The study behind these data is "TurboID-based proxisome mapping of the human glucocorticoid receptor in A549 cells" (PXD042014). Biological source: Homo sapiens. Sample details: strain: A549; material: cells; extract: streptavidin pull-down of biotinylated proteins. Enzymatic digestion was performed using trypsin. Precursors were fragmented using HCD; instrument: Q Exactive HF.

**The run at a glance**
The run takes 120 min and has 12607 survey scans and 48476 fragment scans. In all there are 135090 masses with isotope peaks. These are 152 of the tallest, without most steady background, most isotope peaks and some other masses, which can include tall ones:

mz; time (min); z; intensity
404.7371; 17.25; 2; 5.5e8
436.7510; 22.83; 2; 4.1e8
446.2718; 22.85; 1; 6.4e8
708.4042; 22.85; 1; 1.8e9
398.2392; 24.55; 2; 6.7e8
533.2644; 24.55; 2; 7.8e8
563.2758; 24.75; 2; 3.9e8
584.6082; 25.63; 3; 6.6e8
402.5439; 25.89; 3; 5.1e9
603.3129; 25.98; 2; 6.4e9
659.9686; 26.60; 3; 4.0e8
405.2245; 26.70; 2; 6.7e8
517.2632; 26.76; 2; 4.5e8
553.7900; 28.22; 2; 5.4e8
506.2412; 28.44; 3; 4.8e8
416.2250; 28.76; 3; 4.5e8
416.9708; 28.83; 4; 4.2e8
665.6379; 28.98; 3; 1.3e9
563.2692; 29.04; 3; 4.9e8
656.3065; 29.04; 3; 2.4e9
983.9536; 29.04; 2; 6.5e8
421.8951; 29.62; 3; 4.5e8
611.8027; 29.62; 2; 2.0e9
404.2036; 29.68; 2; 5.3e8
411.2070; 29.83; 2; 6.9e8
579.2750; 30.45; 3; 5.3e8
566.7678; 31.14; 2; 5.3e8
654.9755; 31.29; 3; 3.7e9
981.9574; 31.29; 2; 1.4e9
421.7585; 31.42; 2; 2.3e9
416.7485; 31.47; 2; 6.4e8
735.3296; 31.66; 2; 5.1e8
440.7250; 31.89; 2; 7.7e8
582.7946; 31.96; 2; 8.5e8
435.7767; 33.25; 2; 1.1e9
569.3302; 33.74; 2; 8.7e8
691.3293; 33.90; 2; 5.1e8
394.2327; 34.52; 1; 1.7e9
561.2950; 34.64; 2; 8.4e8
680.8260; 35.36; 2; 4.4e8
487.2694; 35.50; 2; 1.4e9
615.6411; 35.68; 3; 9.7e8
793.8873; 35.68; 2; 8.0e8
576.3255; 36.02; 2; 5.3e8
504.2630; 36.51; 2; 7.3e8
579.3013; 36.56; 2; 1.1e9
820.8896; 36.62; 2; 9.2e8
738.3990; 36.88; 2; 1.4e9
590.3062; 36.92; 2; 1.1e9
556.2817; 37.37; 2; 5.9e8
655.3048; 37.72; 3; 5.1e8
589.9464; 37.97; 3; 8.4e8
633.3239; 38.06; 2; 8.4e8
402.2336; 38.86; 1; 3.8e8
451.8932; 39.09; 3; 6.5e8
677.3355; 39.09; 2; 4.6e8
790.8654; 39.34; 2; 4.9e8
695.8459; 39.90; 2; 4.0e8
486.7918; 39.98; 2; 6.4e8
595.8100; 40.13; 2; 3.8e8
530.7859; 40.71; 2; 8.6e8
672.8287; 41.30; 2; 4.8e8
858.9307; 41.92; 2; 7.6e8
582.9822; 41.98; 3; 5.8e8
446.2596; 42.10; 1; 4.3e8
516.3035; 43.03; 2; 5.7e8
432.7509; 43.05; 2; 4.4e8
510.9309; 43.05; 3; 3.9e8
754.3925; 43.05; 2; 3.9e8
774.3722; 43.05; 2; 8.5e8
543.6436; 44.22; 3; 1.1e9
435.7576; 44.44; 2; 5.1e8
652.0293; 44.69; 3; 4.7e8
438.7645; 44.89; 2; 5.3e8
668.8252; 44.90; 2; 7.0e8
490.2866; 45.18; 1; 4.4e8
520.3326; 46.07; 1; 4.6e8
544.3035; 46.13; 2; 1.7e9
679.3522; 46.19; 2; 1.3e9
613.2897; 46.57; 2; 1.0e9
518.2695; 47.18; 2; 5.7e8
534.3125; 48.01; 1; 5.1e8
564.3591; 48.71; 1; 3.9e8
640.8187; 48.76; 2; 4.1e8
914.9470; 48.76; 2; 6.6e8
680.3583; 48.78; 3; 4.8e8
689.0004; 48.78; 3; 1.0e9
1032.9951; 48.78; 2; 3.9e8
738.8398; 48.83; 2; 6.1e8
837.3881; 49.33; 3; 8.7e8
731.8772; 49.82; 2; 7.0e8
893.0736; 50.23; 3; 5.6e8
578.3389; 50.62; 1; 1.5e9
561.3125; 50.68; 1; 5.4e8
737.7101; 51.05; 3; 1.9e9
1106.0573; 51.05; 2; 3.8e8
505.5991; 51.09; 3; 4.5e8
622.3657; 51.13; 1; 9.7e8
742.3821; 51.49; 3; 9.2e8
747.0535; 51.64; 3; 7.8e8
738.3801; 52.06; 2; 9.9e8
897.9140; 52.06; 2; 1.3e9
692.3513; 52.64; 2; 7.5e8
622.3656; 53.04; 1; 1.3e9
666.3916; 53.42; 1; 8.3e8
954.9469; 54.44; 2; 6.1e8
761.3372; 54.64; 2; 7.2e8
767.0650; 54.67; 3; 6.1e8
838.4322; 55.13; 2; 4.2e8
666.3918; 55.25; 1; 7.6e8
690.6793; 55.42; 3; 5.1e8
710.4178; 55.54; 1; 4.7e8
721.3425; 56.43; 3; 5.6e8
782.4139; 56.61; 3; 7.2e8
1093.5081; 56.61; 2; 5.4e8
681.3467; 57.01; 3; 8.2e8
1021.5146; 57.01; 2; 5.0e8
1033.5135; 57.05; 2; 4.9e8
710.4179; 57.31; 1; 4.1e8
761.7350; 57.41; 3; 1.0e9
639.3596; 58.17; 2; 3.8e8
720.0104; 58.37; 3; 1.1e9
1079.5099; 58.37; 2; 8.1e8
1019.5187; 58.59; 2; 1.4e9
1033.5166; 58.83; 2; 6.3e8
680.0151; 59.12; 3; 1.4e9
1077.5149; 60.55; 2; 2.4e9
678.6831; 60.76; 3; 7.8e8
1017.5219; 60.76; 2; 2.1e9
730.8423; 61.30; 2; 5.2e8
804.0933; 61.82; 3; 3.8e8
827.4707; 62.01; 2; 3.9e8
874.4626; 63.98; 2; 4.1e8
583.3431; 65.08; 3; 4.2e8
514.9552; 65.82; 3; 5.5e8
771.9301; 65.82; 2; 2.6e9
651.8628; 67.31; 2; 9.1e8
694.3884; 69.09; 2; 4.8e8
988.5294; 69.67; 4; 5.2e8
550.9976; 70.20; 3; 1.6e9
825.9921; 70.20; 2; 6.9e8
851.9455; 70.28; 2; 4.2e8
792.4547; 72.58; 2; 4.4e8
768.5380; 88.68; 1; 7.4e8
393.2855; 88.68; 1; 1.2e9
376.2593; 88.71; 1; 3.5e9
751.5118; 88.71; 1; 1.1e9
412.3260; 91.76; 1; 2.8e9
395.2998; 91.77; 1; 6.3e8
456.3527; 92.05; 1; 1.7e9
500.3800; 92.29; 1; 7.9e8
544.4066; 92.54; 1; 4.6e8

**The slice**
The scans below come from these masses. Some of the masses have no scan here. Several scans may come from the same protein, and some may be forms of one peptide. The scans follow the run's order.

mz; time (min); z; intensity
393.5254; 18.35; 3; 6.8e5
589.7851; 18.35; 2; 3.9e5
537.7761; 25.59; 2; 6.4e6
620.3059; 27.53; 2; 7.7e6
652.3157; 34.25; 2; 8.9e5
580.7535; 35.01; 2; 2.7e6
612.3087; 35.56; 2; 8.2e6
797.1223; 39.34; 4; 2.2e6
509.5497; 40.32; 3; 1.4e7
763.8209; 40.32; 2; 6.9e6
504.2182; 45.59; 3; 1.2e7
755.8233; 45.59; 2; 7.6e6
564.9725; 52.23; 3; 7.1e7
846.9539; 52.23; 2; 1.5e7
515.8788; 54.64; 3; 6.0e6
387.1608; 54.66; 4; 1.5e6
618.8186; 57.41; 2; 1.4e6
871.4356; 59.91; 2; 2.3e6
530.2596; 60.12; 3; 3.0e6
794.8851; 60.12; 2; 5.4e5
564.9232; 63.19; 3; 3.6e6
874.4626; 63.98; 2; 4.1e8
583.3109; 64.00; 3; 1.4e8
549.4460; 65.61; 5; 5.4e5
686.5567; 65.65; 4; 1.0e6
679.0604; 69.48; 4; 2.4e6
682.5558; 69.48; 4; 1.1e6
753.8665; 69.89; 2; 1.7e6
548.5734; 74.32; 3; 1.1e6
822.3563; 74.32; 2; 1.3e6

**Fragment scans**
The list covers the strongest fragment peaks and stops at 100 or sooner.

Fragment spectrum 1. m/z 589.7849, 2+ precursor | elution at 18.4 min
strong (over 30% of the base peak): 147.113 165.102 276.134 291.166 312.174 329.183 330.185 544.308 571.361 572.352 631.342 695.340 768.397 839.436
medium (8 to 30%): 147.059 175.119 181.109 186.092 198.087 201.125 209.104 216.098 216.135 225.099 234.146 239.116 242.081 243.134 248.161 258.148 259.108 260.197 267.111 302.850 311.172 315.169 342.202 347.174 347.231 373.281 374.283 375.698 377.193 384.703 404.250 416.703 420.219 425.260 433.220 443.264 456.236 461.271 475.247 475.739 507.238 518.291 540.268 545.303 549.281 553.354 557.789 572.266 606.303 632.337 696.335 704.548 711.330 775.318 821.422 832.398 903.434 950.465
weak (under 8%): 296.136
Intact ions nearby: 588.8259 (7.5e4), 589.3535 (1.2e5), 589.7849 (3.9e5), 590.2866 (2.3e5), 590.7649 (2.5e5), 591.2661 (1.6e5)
Ion assignments:
147.113  y1
234.146  y2
291.166  y3
404.250  y4
461.271  y5
695.340  y7
832.398  y8
416.703  y8^2
903.434  y9
276.134  b2
347.174  b3
775.318  b7
216.135  y2-18
443.264  y5-18
544.308  y6-64
631.342  y7-64
768.397  y8-64
384.703  y8-64^2
839.436  y9-64
259.108  b2-17
557.789  precursor-64^2
296.136  internal-AHS
315.169  internal-GLGS
Assignment: FQAHSM[+15.9949]GLGSK [0.99]

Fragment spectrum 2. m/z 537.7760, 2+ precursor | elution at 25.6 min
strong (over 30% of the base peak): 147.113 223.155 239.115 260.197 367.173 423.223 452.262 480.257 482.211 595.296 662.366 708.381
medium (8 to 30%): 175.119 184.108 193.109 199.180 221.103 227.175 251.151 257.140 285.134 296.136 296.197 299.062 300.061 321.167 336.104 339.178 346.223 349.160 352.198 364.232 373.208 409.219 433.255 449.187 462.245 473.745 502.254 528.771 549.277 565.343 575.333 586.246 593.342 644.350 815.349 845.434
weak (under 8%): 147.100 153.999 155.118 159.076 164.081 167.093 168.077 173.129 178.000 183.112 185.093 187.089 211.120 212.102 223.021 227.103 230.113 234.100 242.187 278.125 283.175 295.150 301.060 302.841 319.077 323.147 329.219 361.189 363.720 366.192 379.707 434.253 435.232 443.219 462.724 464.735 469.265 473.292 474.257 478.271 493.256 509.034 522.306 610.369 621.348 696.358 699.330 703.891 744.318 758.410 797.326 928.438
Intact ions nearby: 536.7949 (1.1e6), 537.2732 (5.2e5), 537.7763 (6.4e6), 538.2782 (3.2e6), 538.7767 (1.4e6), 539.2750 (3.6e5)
Ion assignments:
147.113  y1
260.197  y2
482.211  y3
595.296  y4
708.381  y5
845.434  y6
423.223  y6^2
473.745  y7^2
502.254  y8^2
230.113  b3
367.173  b4
480.257  b5
593.342  b6
815.349  b7
928.438  b8
242.187  y2-18
493.256  y8-18^2
212.102  b3-18
349.160  b4-18
462.245  b5-18
575.333  b6-18
339.178  a4
452.262  a5
565.343  a6
528.771  precursor-18^2
159.076  internal-GT
199.180  internal-IL-28
211.120  internal-TH-28
221.103  internal-TH-18
223.155  internal-HI-28
227.175  internal-IL
239.115  internal-TH
251.151  internal-HI
278.125  internal-GTH-18
296.136  internal-GTH
336.104  internal-LC[+119.0041]
352.198  internal-THI
364.232  internal-HIL
409.219  internal-GTHI
449.187  internal-ILC[+119.0041]
586.246  internal-HILC[+119.0041]
Assignment: AGTHILC[+119.0041]IK [0.90]

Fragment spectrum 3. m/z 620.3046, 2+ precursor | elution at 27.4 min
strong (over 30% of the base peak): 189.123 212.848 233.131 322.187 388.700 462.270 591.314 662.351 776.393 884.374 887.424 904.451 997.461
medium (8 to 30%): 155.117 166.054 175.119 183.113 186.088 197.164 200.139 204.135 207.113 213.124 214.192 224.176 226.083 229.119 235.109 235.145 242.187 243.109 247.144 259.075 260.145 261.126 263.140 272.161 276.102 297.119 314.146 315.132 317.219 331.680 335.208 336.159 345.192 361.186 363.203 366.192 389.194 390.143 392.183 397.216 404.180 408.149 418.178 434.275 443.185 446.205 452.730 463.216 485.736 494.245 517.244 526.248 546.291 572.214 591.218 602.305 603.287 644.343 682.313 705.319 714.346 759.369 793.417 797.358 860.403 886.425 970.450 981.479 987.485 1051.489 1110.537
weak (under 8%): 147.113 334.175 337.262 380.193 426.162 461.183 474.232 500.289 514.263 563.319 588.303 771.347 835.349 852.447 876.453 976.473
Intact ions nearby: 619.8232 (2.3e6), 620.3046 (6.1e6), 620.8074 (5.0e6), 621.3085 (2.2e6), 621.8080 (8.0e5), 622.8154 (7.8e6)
Ion assignments:
189.123  y2
336.159  y3
200.139  b2
363.203  b3
462.270  b4
591.314  b5
662.351  b6
331.680  b6^2
776.393  b7
388.700  b7^2
904.451  b8
452.730  b8^2
1051.489  b9
526.248  b9^2
272.161  y3-64
446.205  y4-18
514.263  y5-64
714.346  y7-64
976.473  y9-64
183.113  b2-17
345.192  b3-18
644.343  b6-18
759.369  b7-17
887.424  b8-17
987.485  b9-64
517.244  b9-18^2
335.208  a3
434.275  a4
563.319  a5
876.453  a8
588.303  precursor-64^2
297.119  internal-EAN-18
314.146  internal-ANQ
315.132  internal-EAN
334.175  internal-AYV
390.143  internal-NQM[+15.9949]
392.183  internal-YVE
443.185  internal-EANQ
461.183  internal-ANQM[+15.9949]
463.216  internal-AYVE
Assignment: KAYVEANQM[+15.9949]LG [0.99]

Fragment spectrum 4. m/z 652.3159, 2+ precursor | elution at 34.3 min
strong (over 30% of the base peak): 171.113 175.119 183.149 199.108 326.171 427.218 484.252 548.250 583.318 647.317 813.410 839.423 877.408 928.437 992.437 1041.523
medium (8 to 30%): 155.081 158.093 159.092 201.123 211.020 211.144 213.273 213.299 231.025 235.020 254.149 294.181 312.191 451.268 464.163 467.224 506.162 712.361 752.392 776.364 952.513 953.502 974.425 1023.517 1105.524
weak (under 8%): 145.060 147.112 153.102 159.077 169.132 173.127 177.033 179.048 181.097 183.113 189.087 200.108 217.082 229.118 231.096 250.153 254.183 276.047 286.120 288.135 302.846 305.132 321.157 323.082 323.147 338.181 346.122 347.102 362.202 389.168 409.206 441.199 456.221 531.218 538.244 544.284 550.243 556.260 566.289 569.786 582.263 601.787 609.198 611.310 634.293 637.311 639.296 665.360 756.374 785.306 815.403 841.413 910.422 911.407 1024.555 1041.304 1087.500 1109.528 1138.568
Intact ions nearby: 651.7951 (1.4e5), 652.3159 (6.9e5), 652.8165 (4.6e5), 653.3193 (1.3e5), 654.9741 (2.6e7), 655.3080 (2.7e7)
Ion assignments:
175.119  y1
548.250  y4
647.317  y5
776.364  y6
877.408  y7
992.437  y8
1105.524  y9
601.787  y10^2
199.108  b2
312.191  b3
427.218  b4
756.374  b7
158.093  y1-17
484.252  y4-64
531.218  y4-17
583.318  y5-64
712.361  y6-64
813.410  y7-64
928.437  y8-64
974.425  y8-18
1041.523  y9-64
1087.500  y9-18
1138.568  y10-64
569.786  y10-64^2
181.097  b2-18
294.181  b3-18
409.206  b4-18
639.296  b6-18
171.113  a2
326.171  internal-PLD
346.122  internal-DTE
556.260  internal-PLDTE
Assignment: TPLDTEVPM[+15.9949]ER [0.98]

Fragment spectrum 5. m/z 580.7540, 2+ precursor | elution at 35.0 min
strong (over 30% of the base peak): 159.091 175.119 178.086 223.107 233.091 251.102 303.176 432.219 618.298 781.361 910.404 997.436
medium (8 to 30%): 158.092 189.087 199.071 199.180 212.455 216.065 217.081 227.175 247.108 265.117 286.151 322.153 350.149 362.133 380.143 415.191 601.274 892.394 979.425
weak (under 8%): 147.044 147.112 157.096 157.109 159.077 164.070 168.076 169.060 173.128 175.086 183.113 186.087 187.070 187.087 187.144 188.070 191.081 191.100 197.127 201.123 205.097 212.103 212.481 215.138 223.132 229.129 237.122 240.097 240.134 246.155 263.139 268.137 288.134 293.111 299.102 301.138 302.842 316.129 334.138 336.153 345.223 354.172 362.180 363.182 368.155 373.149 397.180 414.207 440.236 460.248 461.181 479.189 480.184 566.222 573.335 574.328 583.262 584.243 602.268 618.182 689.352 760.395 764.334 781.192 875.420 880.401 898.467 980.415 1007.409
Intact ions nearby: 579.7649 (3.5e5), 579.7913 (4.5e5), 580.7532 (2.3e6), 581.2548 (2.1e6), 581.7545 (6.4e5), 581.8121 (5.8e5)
Ion assignments:
175.119  y1
246.155  y2
303.176  y3
432.219  y4
618.298  y5
781.361  y6
910.404  y7
997.436  y8
251.102  b2
380.143  b3
157.109  y1-18
158.092  y1-17
229.129  y2-17
286.151  y3-17
414.207  y4-18
415.191  y4-17
601.274  y5-17
301.138  y5-17^2
764.334  y6-17
892.394  y7-18
979.425  y8-18
980.415  y8-17
233.091  b2-18
362.133  b3-18
223.107  a2
159.077  internal-EG-28
169.060  internal-EG-18
187.070  internal-EG
189.087  internal-SE-28
199.071  internal-SE-18
217.081  internal-SE
265.117  internal-EY-28
288.134  internal-WE-28
293.111  internal-EY
316.129  internal-WE
322.153  internal-YW-28
350.149  internal-YW
373.149  internal-WEG
461.181  internal-EYW-18
479.189  internal-EYW
566.222  internal-SEYW
159.091  immonium W
Assignment: YSEYWEGAR [0.99]

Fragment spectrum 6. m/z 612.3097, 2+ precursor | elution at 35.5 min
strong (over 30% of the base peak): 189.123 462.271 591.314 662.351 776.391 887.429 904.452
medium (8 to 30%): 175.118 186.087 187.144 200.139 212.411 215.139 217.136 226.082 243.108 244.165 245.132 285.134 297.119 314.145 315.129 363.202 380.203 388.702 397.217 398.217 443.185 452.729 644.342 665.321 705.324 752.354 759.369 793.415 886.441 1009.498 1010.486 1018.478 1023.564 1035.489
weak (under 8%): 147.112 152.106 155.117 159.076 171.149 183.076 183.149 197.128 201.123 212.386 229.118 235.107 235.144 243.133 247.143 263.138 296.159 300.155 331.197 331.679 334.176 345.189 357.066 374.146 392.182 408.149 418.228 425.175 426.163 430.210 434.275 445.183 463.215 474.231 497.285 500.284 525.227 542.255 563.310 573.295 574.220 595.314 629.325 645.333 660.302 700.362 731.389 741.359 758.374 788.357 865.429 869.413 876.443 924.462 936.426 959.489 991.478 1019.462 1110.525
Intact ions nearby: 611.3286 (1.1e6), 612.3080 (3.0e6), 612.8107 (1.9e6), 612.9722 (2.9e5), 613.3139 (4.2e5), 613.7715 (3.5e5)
Against scan 3, this peptide measures about 15.99 Da lighter. Shared peaks include that scan's b5, b6, b6^2, b7, b7^2, b8, b8^2 and y2. Shifted by that mass: scan 3's b9 to 1035.489.
Ion assignments:
189.123  y2
200.139  b2
363.202  b3
462.271  b4
591.314  b5
296.159  b5^2
662.351  b6
331.679  b6^2
776.391  b7
388.702  b7^2
904.452  b8
452.729  b8^2
1035.489  b9
430.210  y4-18
345.189  b3-18
644.342  b6-18
758.374  b7-18
759.369  b7-17
886.441  b8-18
887.429  b8-17
434.275  a4
186.087  internal-AN
201.123  internal-VE-28
217.136  internal-ML-28
229.118  internal-VE
235.107  internal-AY
235.144  internal-YV-28
243.108  internal-NQ
245.132  internal-ML
263.138  internal-YV
297.119  internal-EAN-18
300.155  internal-VEA
314.145  internal-ANQ
315.129  internal-EAN
334.176  internal-AYV
374.146  internal-NQM
392.182  internal-YVE
443.185  internal-EANQ
445.183  internal-ANQM
463.215  internal-AYVE
Assignment: KAYVEANQMLG [0.99]

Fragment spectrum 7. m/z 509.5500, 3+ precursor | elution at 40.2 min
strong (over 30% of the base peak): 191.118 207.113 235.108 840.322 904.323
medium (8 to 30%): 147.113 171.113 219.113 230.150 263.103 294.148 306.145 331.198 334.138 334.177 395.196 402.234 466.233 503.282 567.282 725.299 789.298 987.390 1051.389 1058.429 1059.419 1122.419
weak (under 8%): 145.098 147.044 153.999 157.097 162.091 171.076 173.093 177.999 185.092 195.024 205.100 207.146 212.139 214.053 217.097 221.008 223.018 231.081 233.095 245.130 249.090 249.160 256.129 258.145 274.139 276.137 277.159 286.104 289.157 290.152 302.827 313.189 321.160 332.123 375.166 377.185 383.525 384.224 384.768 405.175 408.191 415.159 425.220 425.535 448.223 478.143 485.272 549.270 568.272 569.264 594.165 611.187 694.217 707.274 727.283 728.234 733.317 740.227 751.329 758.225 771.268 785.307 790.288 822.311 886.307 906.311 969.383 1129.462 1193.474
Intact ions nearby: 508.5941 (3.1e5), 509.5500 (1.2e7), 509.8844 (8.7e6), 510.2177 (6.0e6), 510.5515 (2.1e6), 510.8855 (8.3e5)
Ion assignments:
147.113  y1
294.148  y2
395.196  y3
466.233  y4
567.282  y5
789.298  y6
904.323  y7
1051.389  y8
1122.419  y9
1193.474  y10
171.113  b2
334.177  b3
230.150  y2-64
276.137  y2-18
331.198  y3-64
377.185  y3-18
402.234  y4-64
448.223  y4-18
503.282  y5-64
549.270  y5-18
725.299  y6-64
840.322  y7-64
886.307  y7-18
987.390  y8-64
1058.429  y9-64
1129.462  y10-64
256.129  internal-TAT-18
274.139  internal-TAT
290.152  internal-AAF
306.145  internal-YAA
334.138  internal-AFD
405.175  internal-AAFD
Assignment: GLYAAFDC[+119.0041]TATM[+15.9949]K [0.90]

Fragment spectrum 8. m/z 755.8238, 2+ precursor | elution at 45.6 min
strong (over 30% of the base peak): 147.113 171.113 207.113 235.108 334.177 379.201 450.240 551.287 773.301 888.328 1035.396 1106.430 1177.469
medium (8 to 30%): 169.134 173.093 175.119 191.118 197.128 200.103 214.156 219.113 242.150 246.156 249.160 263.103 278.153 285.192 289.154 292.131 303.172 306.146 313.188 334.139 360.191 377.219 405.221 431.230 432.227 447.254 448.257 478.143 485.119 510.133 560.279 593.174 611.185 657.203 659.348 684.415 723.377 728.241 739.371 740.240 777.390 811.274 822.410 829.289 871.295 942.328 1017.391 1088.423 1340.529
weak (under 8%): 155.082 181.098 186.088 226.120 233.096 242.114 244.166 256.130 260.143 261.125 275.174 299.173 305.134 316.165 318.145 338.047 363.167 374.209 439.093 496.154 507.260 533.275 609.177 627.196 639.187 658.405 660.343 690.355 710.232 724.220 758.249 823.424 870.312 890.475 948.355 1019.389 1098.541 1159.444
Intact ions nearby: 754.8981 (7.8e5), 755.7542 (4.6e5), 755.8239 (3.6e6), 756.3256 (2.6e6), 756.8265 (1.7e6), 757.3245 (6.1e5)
Compared with scan 7, this peptide measures about 16.00 Da lighter. Shared peaks include scan 7's b2, b3 and y1. Moved by the same mass: that scan's y2 to 278.153, y3 to 379.201, y4 to 450.240, y5 to 551.287, y6 to 773.301.
Ion assignments:
147.113  y1
278.153  y2
379.201  y3
450.240  y4
551.287  y5
773.301  y6
888.328  y7
1035.396  y8
1106.430  y9
1177.469  y10
1340.529  y11
171.113  b2
334.177  b3
260.143  y2-18
261.125  y2-17
432.227  y4-18
533.275  y5-18
870.312  y7-18
871.295  y7-17
1017.391  y8-18
1088.423  y9-18
316.165  b3-18
155.082  internal-TA-18
173.093  internal-TA
191.118  internal-AF-28
207.113  internal-YA-28
219.113  internal-AF
233.096  internal-TM
235.108  internal-YA
263.103  internal-FD
306.146  internal-YAA
334.139  internal-AFD
338.047  internal-DC[+119.0041]
439.093  internal-DC[+119.0041]T
485.119  internal-FDC[+119.0041]
496.154  internal-C[+119.0041]TAT
510.133  internal-DC[+119.0041]TA
Assignment: GLYAAFDC[+119.0041]TATMK [0.90]

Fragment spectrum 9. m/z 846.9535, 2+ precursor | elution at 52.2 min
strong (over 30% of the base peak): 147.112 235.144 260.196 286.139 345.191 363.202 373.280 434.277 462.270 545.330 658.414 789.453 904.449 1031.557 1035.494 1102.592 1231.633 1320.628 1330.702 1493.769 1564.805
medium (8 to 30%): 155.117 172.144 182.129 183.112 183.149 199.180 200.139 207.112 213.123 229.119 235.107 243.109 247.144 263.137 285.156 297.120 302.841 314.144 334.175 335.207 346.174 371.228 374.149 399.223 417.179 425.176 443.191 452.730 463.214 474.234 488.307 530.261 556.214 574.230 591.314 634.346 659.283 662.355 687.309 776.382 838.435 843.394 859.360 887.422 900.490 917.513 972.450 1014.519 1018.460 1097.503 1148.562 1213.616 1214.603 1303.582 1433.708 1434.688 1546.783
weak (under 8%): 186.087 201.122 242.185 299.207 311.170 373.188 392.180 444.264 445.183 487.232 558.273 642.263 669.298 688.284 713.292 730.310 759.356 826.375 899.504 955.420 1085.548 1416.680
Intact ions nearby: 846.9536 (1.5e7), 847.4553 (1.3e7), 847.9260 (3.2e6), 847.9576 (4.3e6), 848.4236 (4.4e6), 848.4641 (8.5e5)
Against scan 6, this peptide measures about 469.29 Da heavier. Recurring here: scan 6's b2, b3, b4, b5, b6, b8, b8^2 and b9. Shifted by that mass: scan 6's y2 to 658.414 (y6 here).
Ion assignments:
147.112  y1
260.196  y2
373.280  y3
488.307  y4
545.330  y5
658.414  y6
789.453  y7
917.513  y8
1031.557  y9
1102.592  y10
1231.633  y11
1330.702  y12
1493.769  y13
1564.805  y14
200.139  b2
363.202  b3
462.270  b4
591.314  b5
662.355  b6
904.449  b8
452.730  b8^2
1035.494  b9
1320.628  b12
1433.708  b13
1546.783  b14
242.185  y2-18
899.504  y8-18
900.490  y8-17
1014.519  y9-17
1213.616  y11-18
1214.603  y11-17
182.129  b2-18
183.112  b2-17
345.191  b3-18
346.174  b3-17
444.264  b4-18
887.422  b8-17
1018.460  b9-17
1416.680  b13-17
172.144  a2
335.207  a3
434.277  a4
838.435  precursor-17^2
186.087  internal-AN
201.122  internal-VE-28
207.112  internal-AY-28
229.119  internal-VE
235.107  internal-AY
235.144  internal-YV-28
243.109  internal-NQ
263.137  internal-YV
286.139  internal-LGD
314.144  internal-ANQ
334.175  internal-AYV
373.188  internal-QML
374.149  internal-NQM
392.180  internal-YVE
399.223  internal-LGDL
417.179  internal-MLGD
443.191  internal-EANQ
445.183  internal-ANQM
487.232  internal-NQML
Assignment: KAYVEANQMLGDLIK [0.99]

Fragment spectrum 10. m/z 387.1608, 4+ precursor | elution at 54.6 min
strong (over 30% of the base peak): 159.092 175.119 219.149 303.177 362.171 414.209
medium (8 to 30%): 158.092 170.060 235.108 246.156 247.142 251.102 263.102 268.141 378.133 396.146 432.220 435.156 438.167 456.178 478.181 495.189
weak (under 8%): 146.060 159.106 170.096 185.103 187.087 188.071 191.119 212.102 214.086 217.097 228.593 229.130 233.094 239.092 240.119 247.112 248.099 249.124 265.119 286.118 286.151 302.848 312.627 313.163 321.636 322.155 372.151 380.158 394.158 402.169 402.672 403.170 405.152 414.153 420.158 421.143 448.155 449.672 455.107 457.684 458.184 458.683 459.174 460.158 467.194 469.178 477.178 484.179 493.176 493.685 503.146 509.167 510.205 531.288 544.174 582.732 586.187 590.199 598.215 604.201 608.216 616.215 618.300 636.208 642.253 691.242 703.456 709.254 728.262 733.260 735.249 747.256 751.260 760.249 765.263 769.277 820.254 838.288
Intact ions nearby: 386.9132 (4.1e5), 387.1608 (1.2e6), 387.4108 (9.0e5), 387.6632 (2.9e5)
Relative to scan 5, this peptide measures about 385.12 Da heavier. Recurring here: that scan's y1, y2 and y3.
Ion assignments:
175.119  y1
246.156  y2
303.177  y3
456.178  y4
228.593  y4^2
642.253  y5
321.636  y5^2
403.170  y6^2
247.142  b2
362.171  b3
158.092  y1-17
286.151  y3-17
438.167  y4-18
312.627  y5-18^2
394.158  y6-18^2
458.683  y7-18^2
459.174  y7-17^2
229.130  b2-18
219.149  a2
233.094  internal-YS-18
235.108  internal-FD-28
251.102  internal-YS
263.102  internal-FD
159.092  immonium W
Assignment: VFDYSEYWEGAR with an aluminium ion in place of three protons (+23.958 Da); the site is not settled [0.90]

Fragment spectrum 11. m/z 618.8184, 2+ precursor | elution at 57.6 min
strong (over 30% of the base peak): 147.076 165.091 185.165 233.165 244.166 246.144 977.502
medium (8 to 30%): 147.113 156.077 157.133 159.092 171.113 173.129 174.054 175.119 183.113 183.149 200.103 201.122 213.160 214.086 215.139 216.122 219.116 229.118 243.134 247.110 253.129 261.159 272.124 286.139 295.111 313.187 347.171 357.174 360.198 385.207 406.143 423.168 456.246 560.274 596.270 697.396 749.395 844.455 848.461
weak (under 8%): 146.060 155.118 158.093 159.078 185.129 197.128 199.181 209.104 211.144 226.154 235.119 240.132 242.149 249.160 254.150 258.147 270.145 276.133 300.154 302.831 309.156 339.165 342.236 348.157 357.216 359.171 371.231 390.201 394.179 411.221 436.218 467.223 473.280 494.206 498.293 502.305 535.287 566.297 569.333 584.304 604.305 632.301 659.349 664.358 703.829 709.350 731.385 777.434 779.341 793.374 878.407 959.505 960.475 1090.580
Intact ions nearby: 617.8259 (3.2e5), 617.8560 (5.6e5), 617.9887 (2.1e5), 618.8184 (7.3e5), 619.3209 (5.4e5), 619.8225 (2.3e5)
Ion assignments:
147.076  y1
246.144  y2
213.160  b2
385.207  b4
498.293  b5
569.333  b6
697.396  b7
844.455  b8
229.118  y2-17
604.305  y5-64
960.475  y9-64
185.165  a2
357.216  a4
272.124  internal-VGD
286.139  internal-GDL
300.154  internal-DLA
313.187  internal-LAQ
347.171  internal-AQF
357.174  internal-GDLA
394.179  internal-FM[+15.9949]V
423.168  internal-QFM[+15.9949]
494.206  internal-AQFM[+15.9949]
Assignment: IVGDLAQFM[+15.9949]VQ [0.99]

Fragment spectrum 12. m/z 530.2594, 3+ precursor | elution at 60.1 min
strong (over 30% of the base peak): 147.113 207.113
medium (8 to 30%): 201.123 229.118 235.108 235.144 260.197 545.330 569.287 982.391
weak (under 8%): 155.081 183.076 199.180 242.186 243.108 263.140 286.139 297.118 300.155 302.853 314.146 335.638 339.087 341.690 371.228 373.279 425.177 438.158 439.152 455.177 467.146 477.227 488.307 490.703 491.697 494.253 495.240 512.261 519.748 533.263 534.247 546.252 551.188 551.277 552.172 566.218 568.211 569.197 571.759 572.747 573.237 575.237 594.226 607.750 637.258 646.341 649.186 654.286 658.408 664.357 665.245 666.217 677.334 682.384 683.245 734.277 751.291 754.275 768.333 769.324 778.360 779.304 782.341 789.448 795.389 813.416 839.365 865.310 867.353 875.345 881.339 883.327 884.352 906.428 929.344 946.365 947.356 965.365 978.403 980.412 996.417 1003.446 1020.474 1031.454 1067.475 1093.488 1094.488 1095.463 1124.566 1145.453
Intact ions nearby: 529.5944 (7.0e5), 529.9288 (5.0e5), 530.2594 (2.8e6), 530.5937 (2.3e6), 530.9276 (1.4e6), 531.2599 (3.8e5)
Against scan 9, the neutral mass is about 104.14 Da lighter. The peaks in common include that scan's y1, y2 and y3.
Ion assignments:
147.113  y1
260.197  y2
373.279  y3
512.261  y4
569.287  y5
682.384  y6
341.690  y6^2
813.416  y7
235.108  b2
534.247  b5
1020.474  b9
242.186  y2-18
494.253  y4-18
495.240  y4-17
551.277  y5-18
664.357  y6-18
795.389  y7-18
519.748  y9-17^2
1003.446  b9-17
207.113  a2
201.123  internal-VE-28
229.118  internal-VE
235.144  internal-YV-28
243.108  internal-NQ
263.140  internal-YV
300.155  internal-VEA
314.146  internal-ANQ
Assignment: AYVEANQMLGDLIK plus an aluminium ion in place of three protons (+23.958 Da), site not determined [0.90]

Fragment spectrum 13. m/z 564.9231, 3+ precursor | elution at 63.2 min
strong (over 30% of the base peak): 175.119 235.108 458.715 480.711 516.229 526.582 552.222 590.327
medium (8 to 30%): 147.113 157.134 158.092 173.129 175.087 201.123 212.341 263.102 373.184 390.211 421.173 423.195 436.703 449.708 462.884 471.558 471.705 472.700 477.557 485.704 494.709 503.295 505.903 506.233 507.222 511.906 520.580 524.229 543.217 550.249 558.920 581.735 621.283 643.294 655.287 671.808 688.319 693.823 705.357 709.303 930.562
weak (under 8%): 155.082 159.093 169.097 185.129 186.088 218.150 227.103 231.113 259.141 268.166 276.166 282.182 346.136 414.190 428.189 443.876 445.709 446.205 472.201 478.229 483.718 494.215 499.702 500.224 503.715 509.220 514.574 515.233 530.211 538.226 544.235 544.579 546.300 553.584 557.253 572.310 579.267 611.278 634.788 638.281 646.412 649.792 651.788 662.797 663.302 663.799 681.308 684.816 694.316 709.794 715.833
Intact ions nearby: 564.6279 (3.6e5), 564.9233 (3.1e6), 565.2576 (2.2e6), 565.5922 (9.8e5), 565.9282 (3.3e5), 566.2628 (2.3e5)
Ion assignments:
175.119  y1
276.166  y2
390.211  y3
503.295  y4
590.327  y5
579.267  y10^2
443.876  y12^3
715.833  y13^2
477.557  y13^3
526.582  y14^3
263.102  b2
158.092  y1-17
259.141  y2-17
373.184  y3-17
572.310  y5-18
621.283  y11-17^2
346.136  b3-18
235.108  a2
558.920  precursor-18^3
268.166  internal-GPL
Assignment: DFTATFGPLDSLNTR + a calcium ion in place of two protons (+37.947 Da) (site open) [0.90]

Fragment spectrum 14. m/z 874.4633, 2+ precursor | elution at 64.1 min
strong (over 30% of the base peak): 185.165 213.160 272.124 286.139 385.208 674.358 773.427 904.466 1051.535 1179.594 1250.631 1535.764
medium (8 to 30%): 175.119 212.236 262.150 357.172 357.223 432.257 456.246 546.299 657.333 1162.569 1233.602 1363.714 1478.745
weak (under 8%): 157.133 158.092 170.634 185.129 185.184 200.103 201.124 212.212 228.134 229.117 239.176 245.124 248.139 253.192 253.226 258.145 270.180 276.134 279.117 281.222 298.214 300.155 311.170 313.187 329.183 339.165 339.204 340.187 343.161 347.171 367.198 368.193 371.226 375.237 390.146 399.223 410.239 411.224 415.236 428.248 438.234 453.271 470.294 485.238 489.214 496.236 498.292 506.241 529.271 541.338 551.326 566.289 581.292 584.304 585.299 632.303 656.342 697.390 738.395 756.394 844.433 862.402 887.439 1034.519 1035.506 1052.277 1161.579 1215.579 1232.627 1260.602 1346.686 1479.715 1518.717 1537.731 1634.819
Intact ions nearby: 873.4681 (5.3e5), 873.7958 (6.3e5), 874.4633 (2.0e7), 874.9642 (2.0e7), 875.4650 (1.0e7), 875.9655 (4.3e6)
Relative to scan 11, the neutral mass is about 511.29 Da heavier. Shared peaks include scan 11's b2, b4, b5 and b7.
Ion assignments:
175.119  y1
262.150  y2
375.237  y3
432.257  y4
546.299  y5
674.358  y6
773.427  y7
904.466  y8
1051.535  y9
1179.594  y10
1250.631  y11
1363.714  y12
1478.745  y13
1535.764  y14
1634.819  y15
213.160  b2
270.180  b3
385.208  b4
498.292  b5
697.390  b7
158.092  y1-17
245.124  y2-17
357.223  y3-18
529.271  y5-17
656.342  y6-18
657.333  y6-17
756.394  y7-17
887.439  y8-17
1161.579  y10-18
1162.569  y10-17
581.292  y10-18^2
1232.627  y11-18
1233.602  y11-17
1346.686  y12-17
367.198  b4-18
185.165  a2
470.294  a5
157.133  internal-LA-28
185.129  internal-LA
200.103  internal-AQ
201.124  internal-LS
228.134  internal-VQ
229.117  internal-DL
248.139  internal-QF-28
258.145  internal-GLS
272.124  internal-VGD
276.134  internal-QF
279.117  internal-FM
286.139  internal-GDL
300.155  internal-DLA
313.187  internal-LAQ
347.171  internal-AQF
506.241  internal-QFMV
Assignment: IVGDLAQFMVQNGLSR [0.99]

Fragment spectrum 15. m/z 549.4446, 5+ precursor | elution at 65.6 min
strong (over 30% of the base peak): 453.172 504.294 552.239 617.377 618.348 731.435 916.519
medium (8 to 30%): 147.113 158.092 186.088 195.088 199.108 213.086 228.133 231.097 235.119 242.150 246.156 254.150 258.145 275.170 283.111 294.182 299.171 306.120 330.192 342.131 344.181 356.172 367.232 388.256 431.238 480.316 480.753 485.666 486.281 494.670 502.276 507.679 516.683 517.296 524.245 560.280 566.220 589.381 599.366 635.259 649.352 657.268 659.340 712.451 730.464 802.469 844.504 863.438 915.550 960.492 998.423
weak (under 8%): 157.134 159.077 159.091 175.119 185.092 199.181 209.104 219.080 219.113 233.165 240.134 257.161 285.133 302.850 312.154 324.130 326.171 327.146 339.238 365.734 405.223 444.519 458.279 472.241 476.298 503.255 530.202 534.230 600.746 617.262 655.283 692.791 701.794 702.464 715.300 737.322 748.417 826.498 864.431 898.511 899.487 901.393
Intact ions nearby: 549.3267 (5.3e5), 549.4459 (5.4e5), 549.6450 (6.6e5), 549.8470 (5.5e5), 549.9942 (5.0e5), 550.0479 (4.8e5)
Ion assignments:
147.113  y1
294.182  y2
431.238  y3
502.276  y4
649.352  y5
748.417  y6
863.438  y7
960.492  y8
480.753  y8^2
195.088  b2
324.130  b3
453.172  b4
552.239  b5
327.146  b6^2
516.683  b9^2
566.220  b10^2
701.794  b13^2
737.322  b14^2
472.241  y8-17^2
306.120  b3-18
534.230  b5-18
507.679  b9-18^2
657.268  b12-18^2
692.791  b13-18^2
524.245  a5
312.154  internal-PDV
356.172  internal-FAH
Assignment: HGEEVTPEDVLSAAM[+15.9949]YPDVFAHFK, carrying a calcium ion in place of two protons (+37.947 Da) at an undetermined site [0.90]

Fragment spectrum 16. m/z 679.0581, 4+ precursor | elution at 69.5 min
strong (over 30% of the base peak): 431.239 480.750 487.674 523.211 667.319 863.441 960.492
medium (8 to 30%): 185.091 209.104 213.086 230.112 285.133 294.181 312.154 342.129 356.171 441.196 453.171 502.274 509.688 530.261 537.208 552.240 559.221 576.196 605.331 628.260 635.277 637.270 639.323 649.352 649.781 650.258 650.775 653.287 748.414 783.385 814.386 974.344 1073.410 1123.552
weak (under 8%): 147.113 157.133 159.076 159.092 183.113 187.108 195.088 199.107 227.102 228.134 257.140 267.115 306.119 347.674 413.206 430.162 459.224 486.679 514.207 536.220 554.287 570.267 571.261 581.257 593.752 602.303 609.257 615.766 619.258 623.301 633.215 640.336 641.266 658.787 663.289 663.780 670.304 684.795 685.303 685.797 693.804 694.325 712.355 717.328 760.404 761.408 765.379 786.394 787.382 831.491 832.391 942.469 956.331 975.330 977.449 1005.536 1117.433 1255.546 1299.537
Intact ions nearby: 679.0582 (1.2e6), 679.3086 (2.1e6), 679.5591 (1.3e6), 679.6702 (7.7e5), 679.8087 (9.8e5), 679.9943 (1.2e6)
Against scan 15, the neutral mass is about 29.98 Da lighter. The peaks in common include scan 15's y2, y3, y4, y5, y6, y7, y8 and y8^2.
Ion assignments:
147.113  y1
294.181  y2
431.239  y3
502.274  y4
649.352  y5
748.414  y6
863.441  y7
960.492  y8
480.750  y8^2
1123.552  y9
195.088  b2
453.171  b4
552.240  b5
653.287  b6
509.688  b9^2
1117.433  b10
559.221  b10^2
615.766  b11^2
306.119  b3-18
635.277  b6-18
1299.537  b12-18
685.797  b13-18^2
230.112  internal-SAA
312.154  internal-PDV
356.171  internal-FAH
459.224  internal-PDVF
530.261  internal-PDVFA
667.319  internal-PDVFAH
Assignment: HGEEVTPEDVLSAAMYPDVFAHFK with an aluminium ion in place of three protons (+23.958 Da); the site is not settled [0.90]

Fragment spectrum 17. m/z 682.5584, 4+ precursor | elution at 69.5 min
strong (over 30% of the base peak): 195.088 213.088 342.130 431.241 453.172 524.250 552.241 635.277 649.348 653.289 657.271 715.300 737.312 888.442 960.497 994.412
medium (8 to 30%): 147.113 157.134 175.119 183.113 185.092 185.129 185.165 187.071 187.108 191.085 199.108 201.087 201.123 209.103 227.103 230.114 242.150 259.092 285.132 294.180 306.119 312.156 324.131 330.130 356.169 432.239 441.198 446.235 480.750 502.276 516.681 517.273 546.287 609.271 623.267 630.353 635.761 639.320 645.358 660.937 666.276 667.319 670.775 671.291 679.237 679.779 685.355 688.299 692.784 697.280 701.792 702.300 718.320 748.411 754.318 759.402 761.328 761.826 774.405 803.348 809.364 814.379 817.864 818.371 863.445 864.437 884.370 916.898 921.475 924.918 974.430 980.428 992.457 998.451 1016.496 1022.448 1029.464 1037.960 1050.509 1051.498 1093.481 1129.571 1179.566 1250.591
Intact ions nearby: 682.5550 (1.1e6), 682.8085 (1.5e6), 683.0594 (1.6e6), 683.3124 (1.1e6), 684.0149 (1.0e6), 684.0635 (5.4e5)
Ion assignments: nothing assigned
Assignment: unknown

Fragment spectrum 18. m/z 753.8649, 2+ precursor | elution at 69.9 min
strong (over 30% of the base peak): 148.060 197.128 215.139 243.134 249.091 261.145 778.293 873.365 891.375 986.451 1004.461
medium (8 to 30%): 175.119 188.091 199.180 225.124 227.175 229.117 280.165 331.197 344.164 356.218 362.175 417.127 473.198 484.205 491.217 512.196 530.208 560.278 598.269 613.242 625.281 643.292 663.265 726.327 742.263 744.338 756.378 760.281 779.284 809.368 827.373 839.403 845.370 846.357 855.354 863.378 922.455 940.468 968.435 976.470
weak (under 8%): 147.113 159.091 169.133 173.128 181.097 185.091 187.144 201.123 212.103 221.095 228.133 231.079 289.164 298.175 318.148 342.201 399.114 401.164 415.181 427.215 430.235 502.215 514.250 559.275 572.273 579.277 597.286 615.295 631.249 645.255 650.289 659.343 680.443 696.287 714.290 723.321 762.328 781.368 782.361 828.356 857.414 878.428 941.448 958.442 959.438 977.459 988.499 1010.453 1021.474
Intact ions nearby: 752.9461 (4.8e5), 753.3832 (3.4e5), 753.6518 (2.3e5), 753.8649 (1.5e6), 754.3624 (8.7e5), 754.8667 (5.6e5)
Ion assignments:
148.060  y1
261.145  y2
249.091  b2
362.175  b3
491.217  b4
663.265  b6
778.293  b7
891.375  b8
1004.461  b9
243.134  y2-18
185.091  b2-64
231.079  b2-18
298.175  b3-64
344.164  b3-18
427.215  b4-64
645.255  b6-18
714.290  b7-64
760.281  b7-18
827.373  b8-64
873.365  b8-18
940.468  b9-64
986.451  b9-18
221.095  a2
863.378  a8
976.470  a9
187.144  internal-TL-28
197.128  internal-TL-18
199.180  internal-LI-28
201.123  internal-DL-28
215.139  internal-TL
227.175  internal-LI
229.117  internal-DL
342.201  internal-DLI
356.218  internal-ILE
401.164  internal-GDDL
415.181  internal-LEGD
417.127  internal-EGDD
Assignment: M[+15.9949]TLEGDDLILEIE [0.99]

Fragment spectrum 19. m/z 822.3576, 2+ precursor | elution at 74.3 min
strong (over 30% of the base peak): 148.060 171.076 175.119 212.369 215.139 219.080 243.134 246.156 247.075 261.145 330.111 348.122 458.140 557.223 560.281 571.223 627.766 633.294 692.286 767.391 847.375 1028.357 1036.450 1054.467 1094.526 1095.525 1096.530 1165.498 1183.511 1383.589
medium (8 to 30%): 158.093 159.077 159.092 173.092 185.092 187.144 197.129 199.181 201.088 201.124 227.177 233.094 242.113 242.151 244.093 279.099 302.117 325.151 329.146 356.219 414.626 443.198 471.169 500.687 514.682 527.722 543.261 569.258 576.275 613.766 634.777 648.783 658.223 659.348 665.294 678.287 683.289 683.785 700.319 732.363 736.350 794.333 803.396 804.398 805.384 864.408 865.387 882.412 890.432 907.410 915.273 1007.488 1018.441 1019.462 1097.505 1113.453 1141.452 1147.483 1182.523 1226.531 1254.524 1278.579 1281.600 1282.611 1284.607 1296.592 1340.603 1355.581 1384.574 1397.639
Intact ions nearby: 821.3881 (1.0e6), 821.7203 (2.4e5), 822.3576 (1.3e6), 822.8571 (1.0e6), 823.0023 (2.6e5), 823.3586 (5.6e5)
Relative to scan 18, this peptide measures about 136.99 Da heavier. Recurring here: scan 18's y1 and y2. Moved by the same mass: that scan's b7 to 915.273 (b8 here), b8 to 1028.357 (b9 here), b9 to 1141.452 (b10 here).
Ion assignments:
148.060  y1
261.145  y2
882.412  y7
1054.467  y9
1183.511  y10
1296.592  y11
1397.639  y12
247.075  b2
348.122  b3
915.273  b8
1028.357  b9
1141.452  b10
1254.524  b11
243.134  y2-18
864.408  y7-18
1036.450  y9-18
1165.498  y10-18
1278.579  y11-18
330.111  b3-18
443.198  b4-18
219.080  a2
1113.453  a10
1226.531  a11
356.219  internal-ILE
Assignment: DMTLEGDDLILEIE and a calcium ion in place of two protons (+37.947 Da), position not fixed by the fragments [0.90]

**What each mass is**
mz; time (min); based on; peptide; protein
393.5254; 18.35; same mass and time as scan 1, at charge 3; FQAHSM[+15.9949]GLGSK; PC
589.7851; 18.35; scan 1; FQAHSM[+15.9949]GLGSK; PC
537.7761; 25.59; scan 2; AGTHILC[+119.0041]IK; PC
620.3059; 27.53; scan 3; KAYVEANQM[+15.9949]LG; PC
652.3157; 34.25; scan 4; TPLDTEVPM[+15.9949]ER; PC
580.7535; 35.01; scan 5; YSEYWEGAR; PC
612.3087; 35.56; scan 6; KAYVEANQMLG; PC
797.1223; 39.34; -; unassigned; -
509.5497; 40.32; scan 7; GLYAAFDC[+119.0041]TATM[+15.9949]K; PC
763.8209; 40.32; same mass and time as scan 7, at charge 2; GLYAAFDC[+119.0041]TATM[+15.9949]K; PC
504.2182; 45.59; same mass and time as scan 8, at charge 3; GLYAAFDC[+119.0041]TATMK; PC
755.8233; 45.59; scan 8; GLYAAFDC[+119.0041]TATMK; PC
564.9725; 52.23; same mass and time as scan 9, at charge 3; KAYVEANQMLGDLIK; PC
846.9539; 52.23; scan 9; KAYVEANQMLGDLIK; PC
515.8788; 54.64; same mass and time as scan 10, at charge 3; VFDYSEYWEGAR with an aluminium ion in place of three protons (+23.958 Da) (unlocalised); PC
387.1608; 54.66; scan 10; VFDYSEYWEGAR, carrying an aluminium ion in place of three protons (+23.958 Da) at an undetermined site; PC
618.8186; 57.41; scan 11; IVGDLAQFM[+15.9949]VQ; PC
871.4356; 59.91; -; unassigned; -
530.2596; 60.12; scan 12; AYVEANQMLGDLIK plus an aluminium ion in place of three protons (+23.958 Da), site not determined; PC
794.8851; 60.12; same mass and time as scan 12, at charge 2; AYVEANQMLGDLIK with an aluminium ion in place of three protons (+23.958 Da) (unlocalised); PC
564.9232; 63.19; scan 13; DFTATFGPLDSLNTR, carrying a calcium ion in place of two protons (+37.947 Da) at an undetermined site; PC
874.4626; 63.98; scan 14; IVGDLAQFMVQNGLSR; PC
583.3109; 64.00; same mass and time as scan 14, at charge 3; IVGDLAQFMVQNGLSR; PC
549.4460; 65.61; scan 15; HGEEVTPEDVLSAAM[+15.9949]YPDVFAHFK and a calcium ion in place of two protons (+37.947 Da), position not fixed by the fragments; PC
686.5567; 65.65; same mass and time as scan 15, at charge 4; HGEEVTPEDVLSAAM[+15.9949]YPDVFAHFK + a calcium ion in place of two protons (+37.947 Da) (site open); PC
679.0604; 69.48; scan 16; HGEEVTPEDVLSAAMYPDVFAHFK with an aluminium ion in place of three protons (+23.958 Da); the site is not settled; PC
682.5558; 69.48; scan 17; unassigned; -
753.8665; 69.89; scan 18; M[+15.9949]TLEGDDLILEIE; PC
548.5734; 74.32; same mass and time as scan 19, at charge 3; DMTLEGDDLILEIE and a calcium ion in place of two protons (+37.947 Da), position not fixed by the fragments; PC
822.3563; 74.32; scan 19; DMTLEGDDLILEIE + a calcium ion in place of two protons (+37.947 Da) (site open); PC

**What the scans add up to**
- Scans 1, 2, 3, 4, 5, 6, 7, 8, 9, 10, 11, 12, 13, 14, 15, 16, 18 and 19: 15 peptides of Pyruvate carboxylase, mitochondrial (PC, P11498). These scans cover residues 733-741, 820-855, 876-886, 892-906, 913-928, 998-1036 and 1165-1178 of its 1178 residues.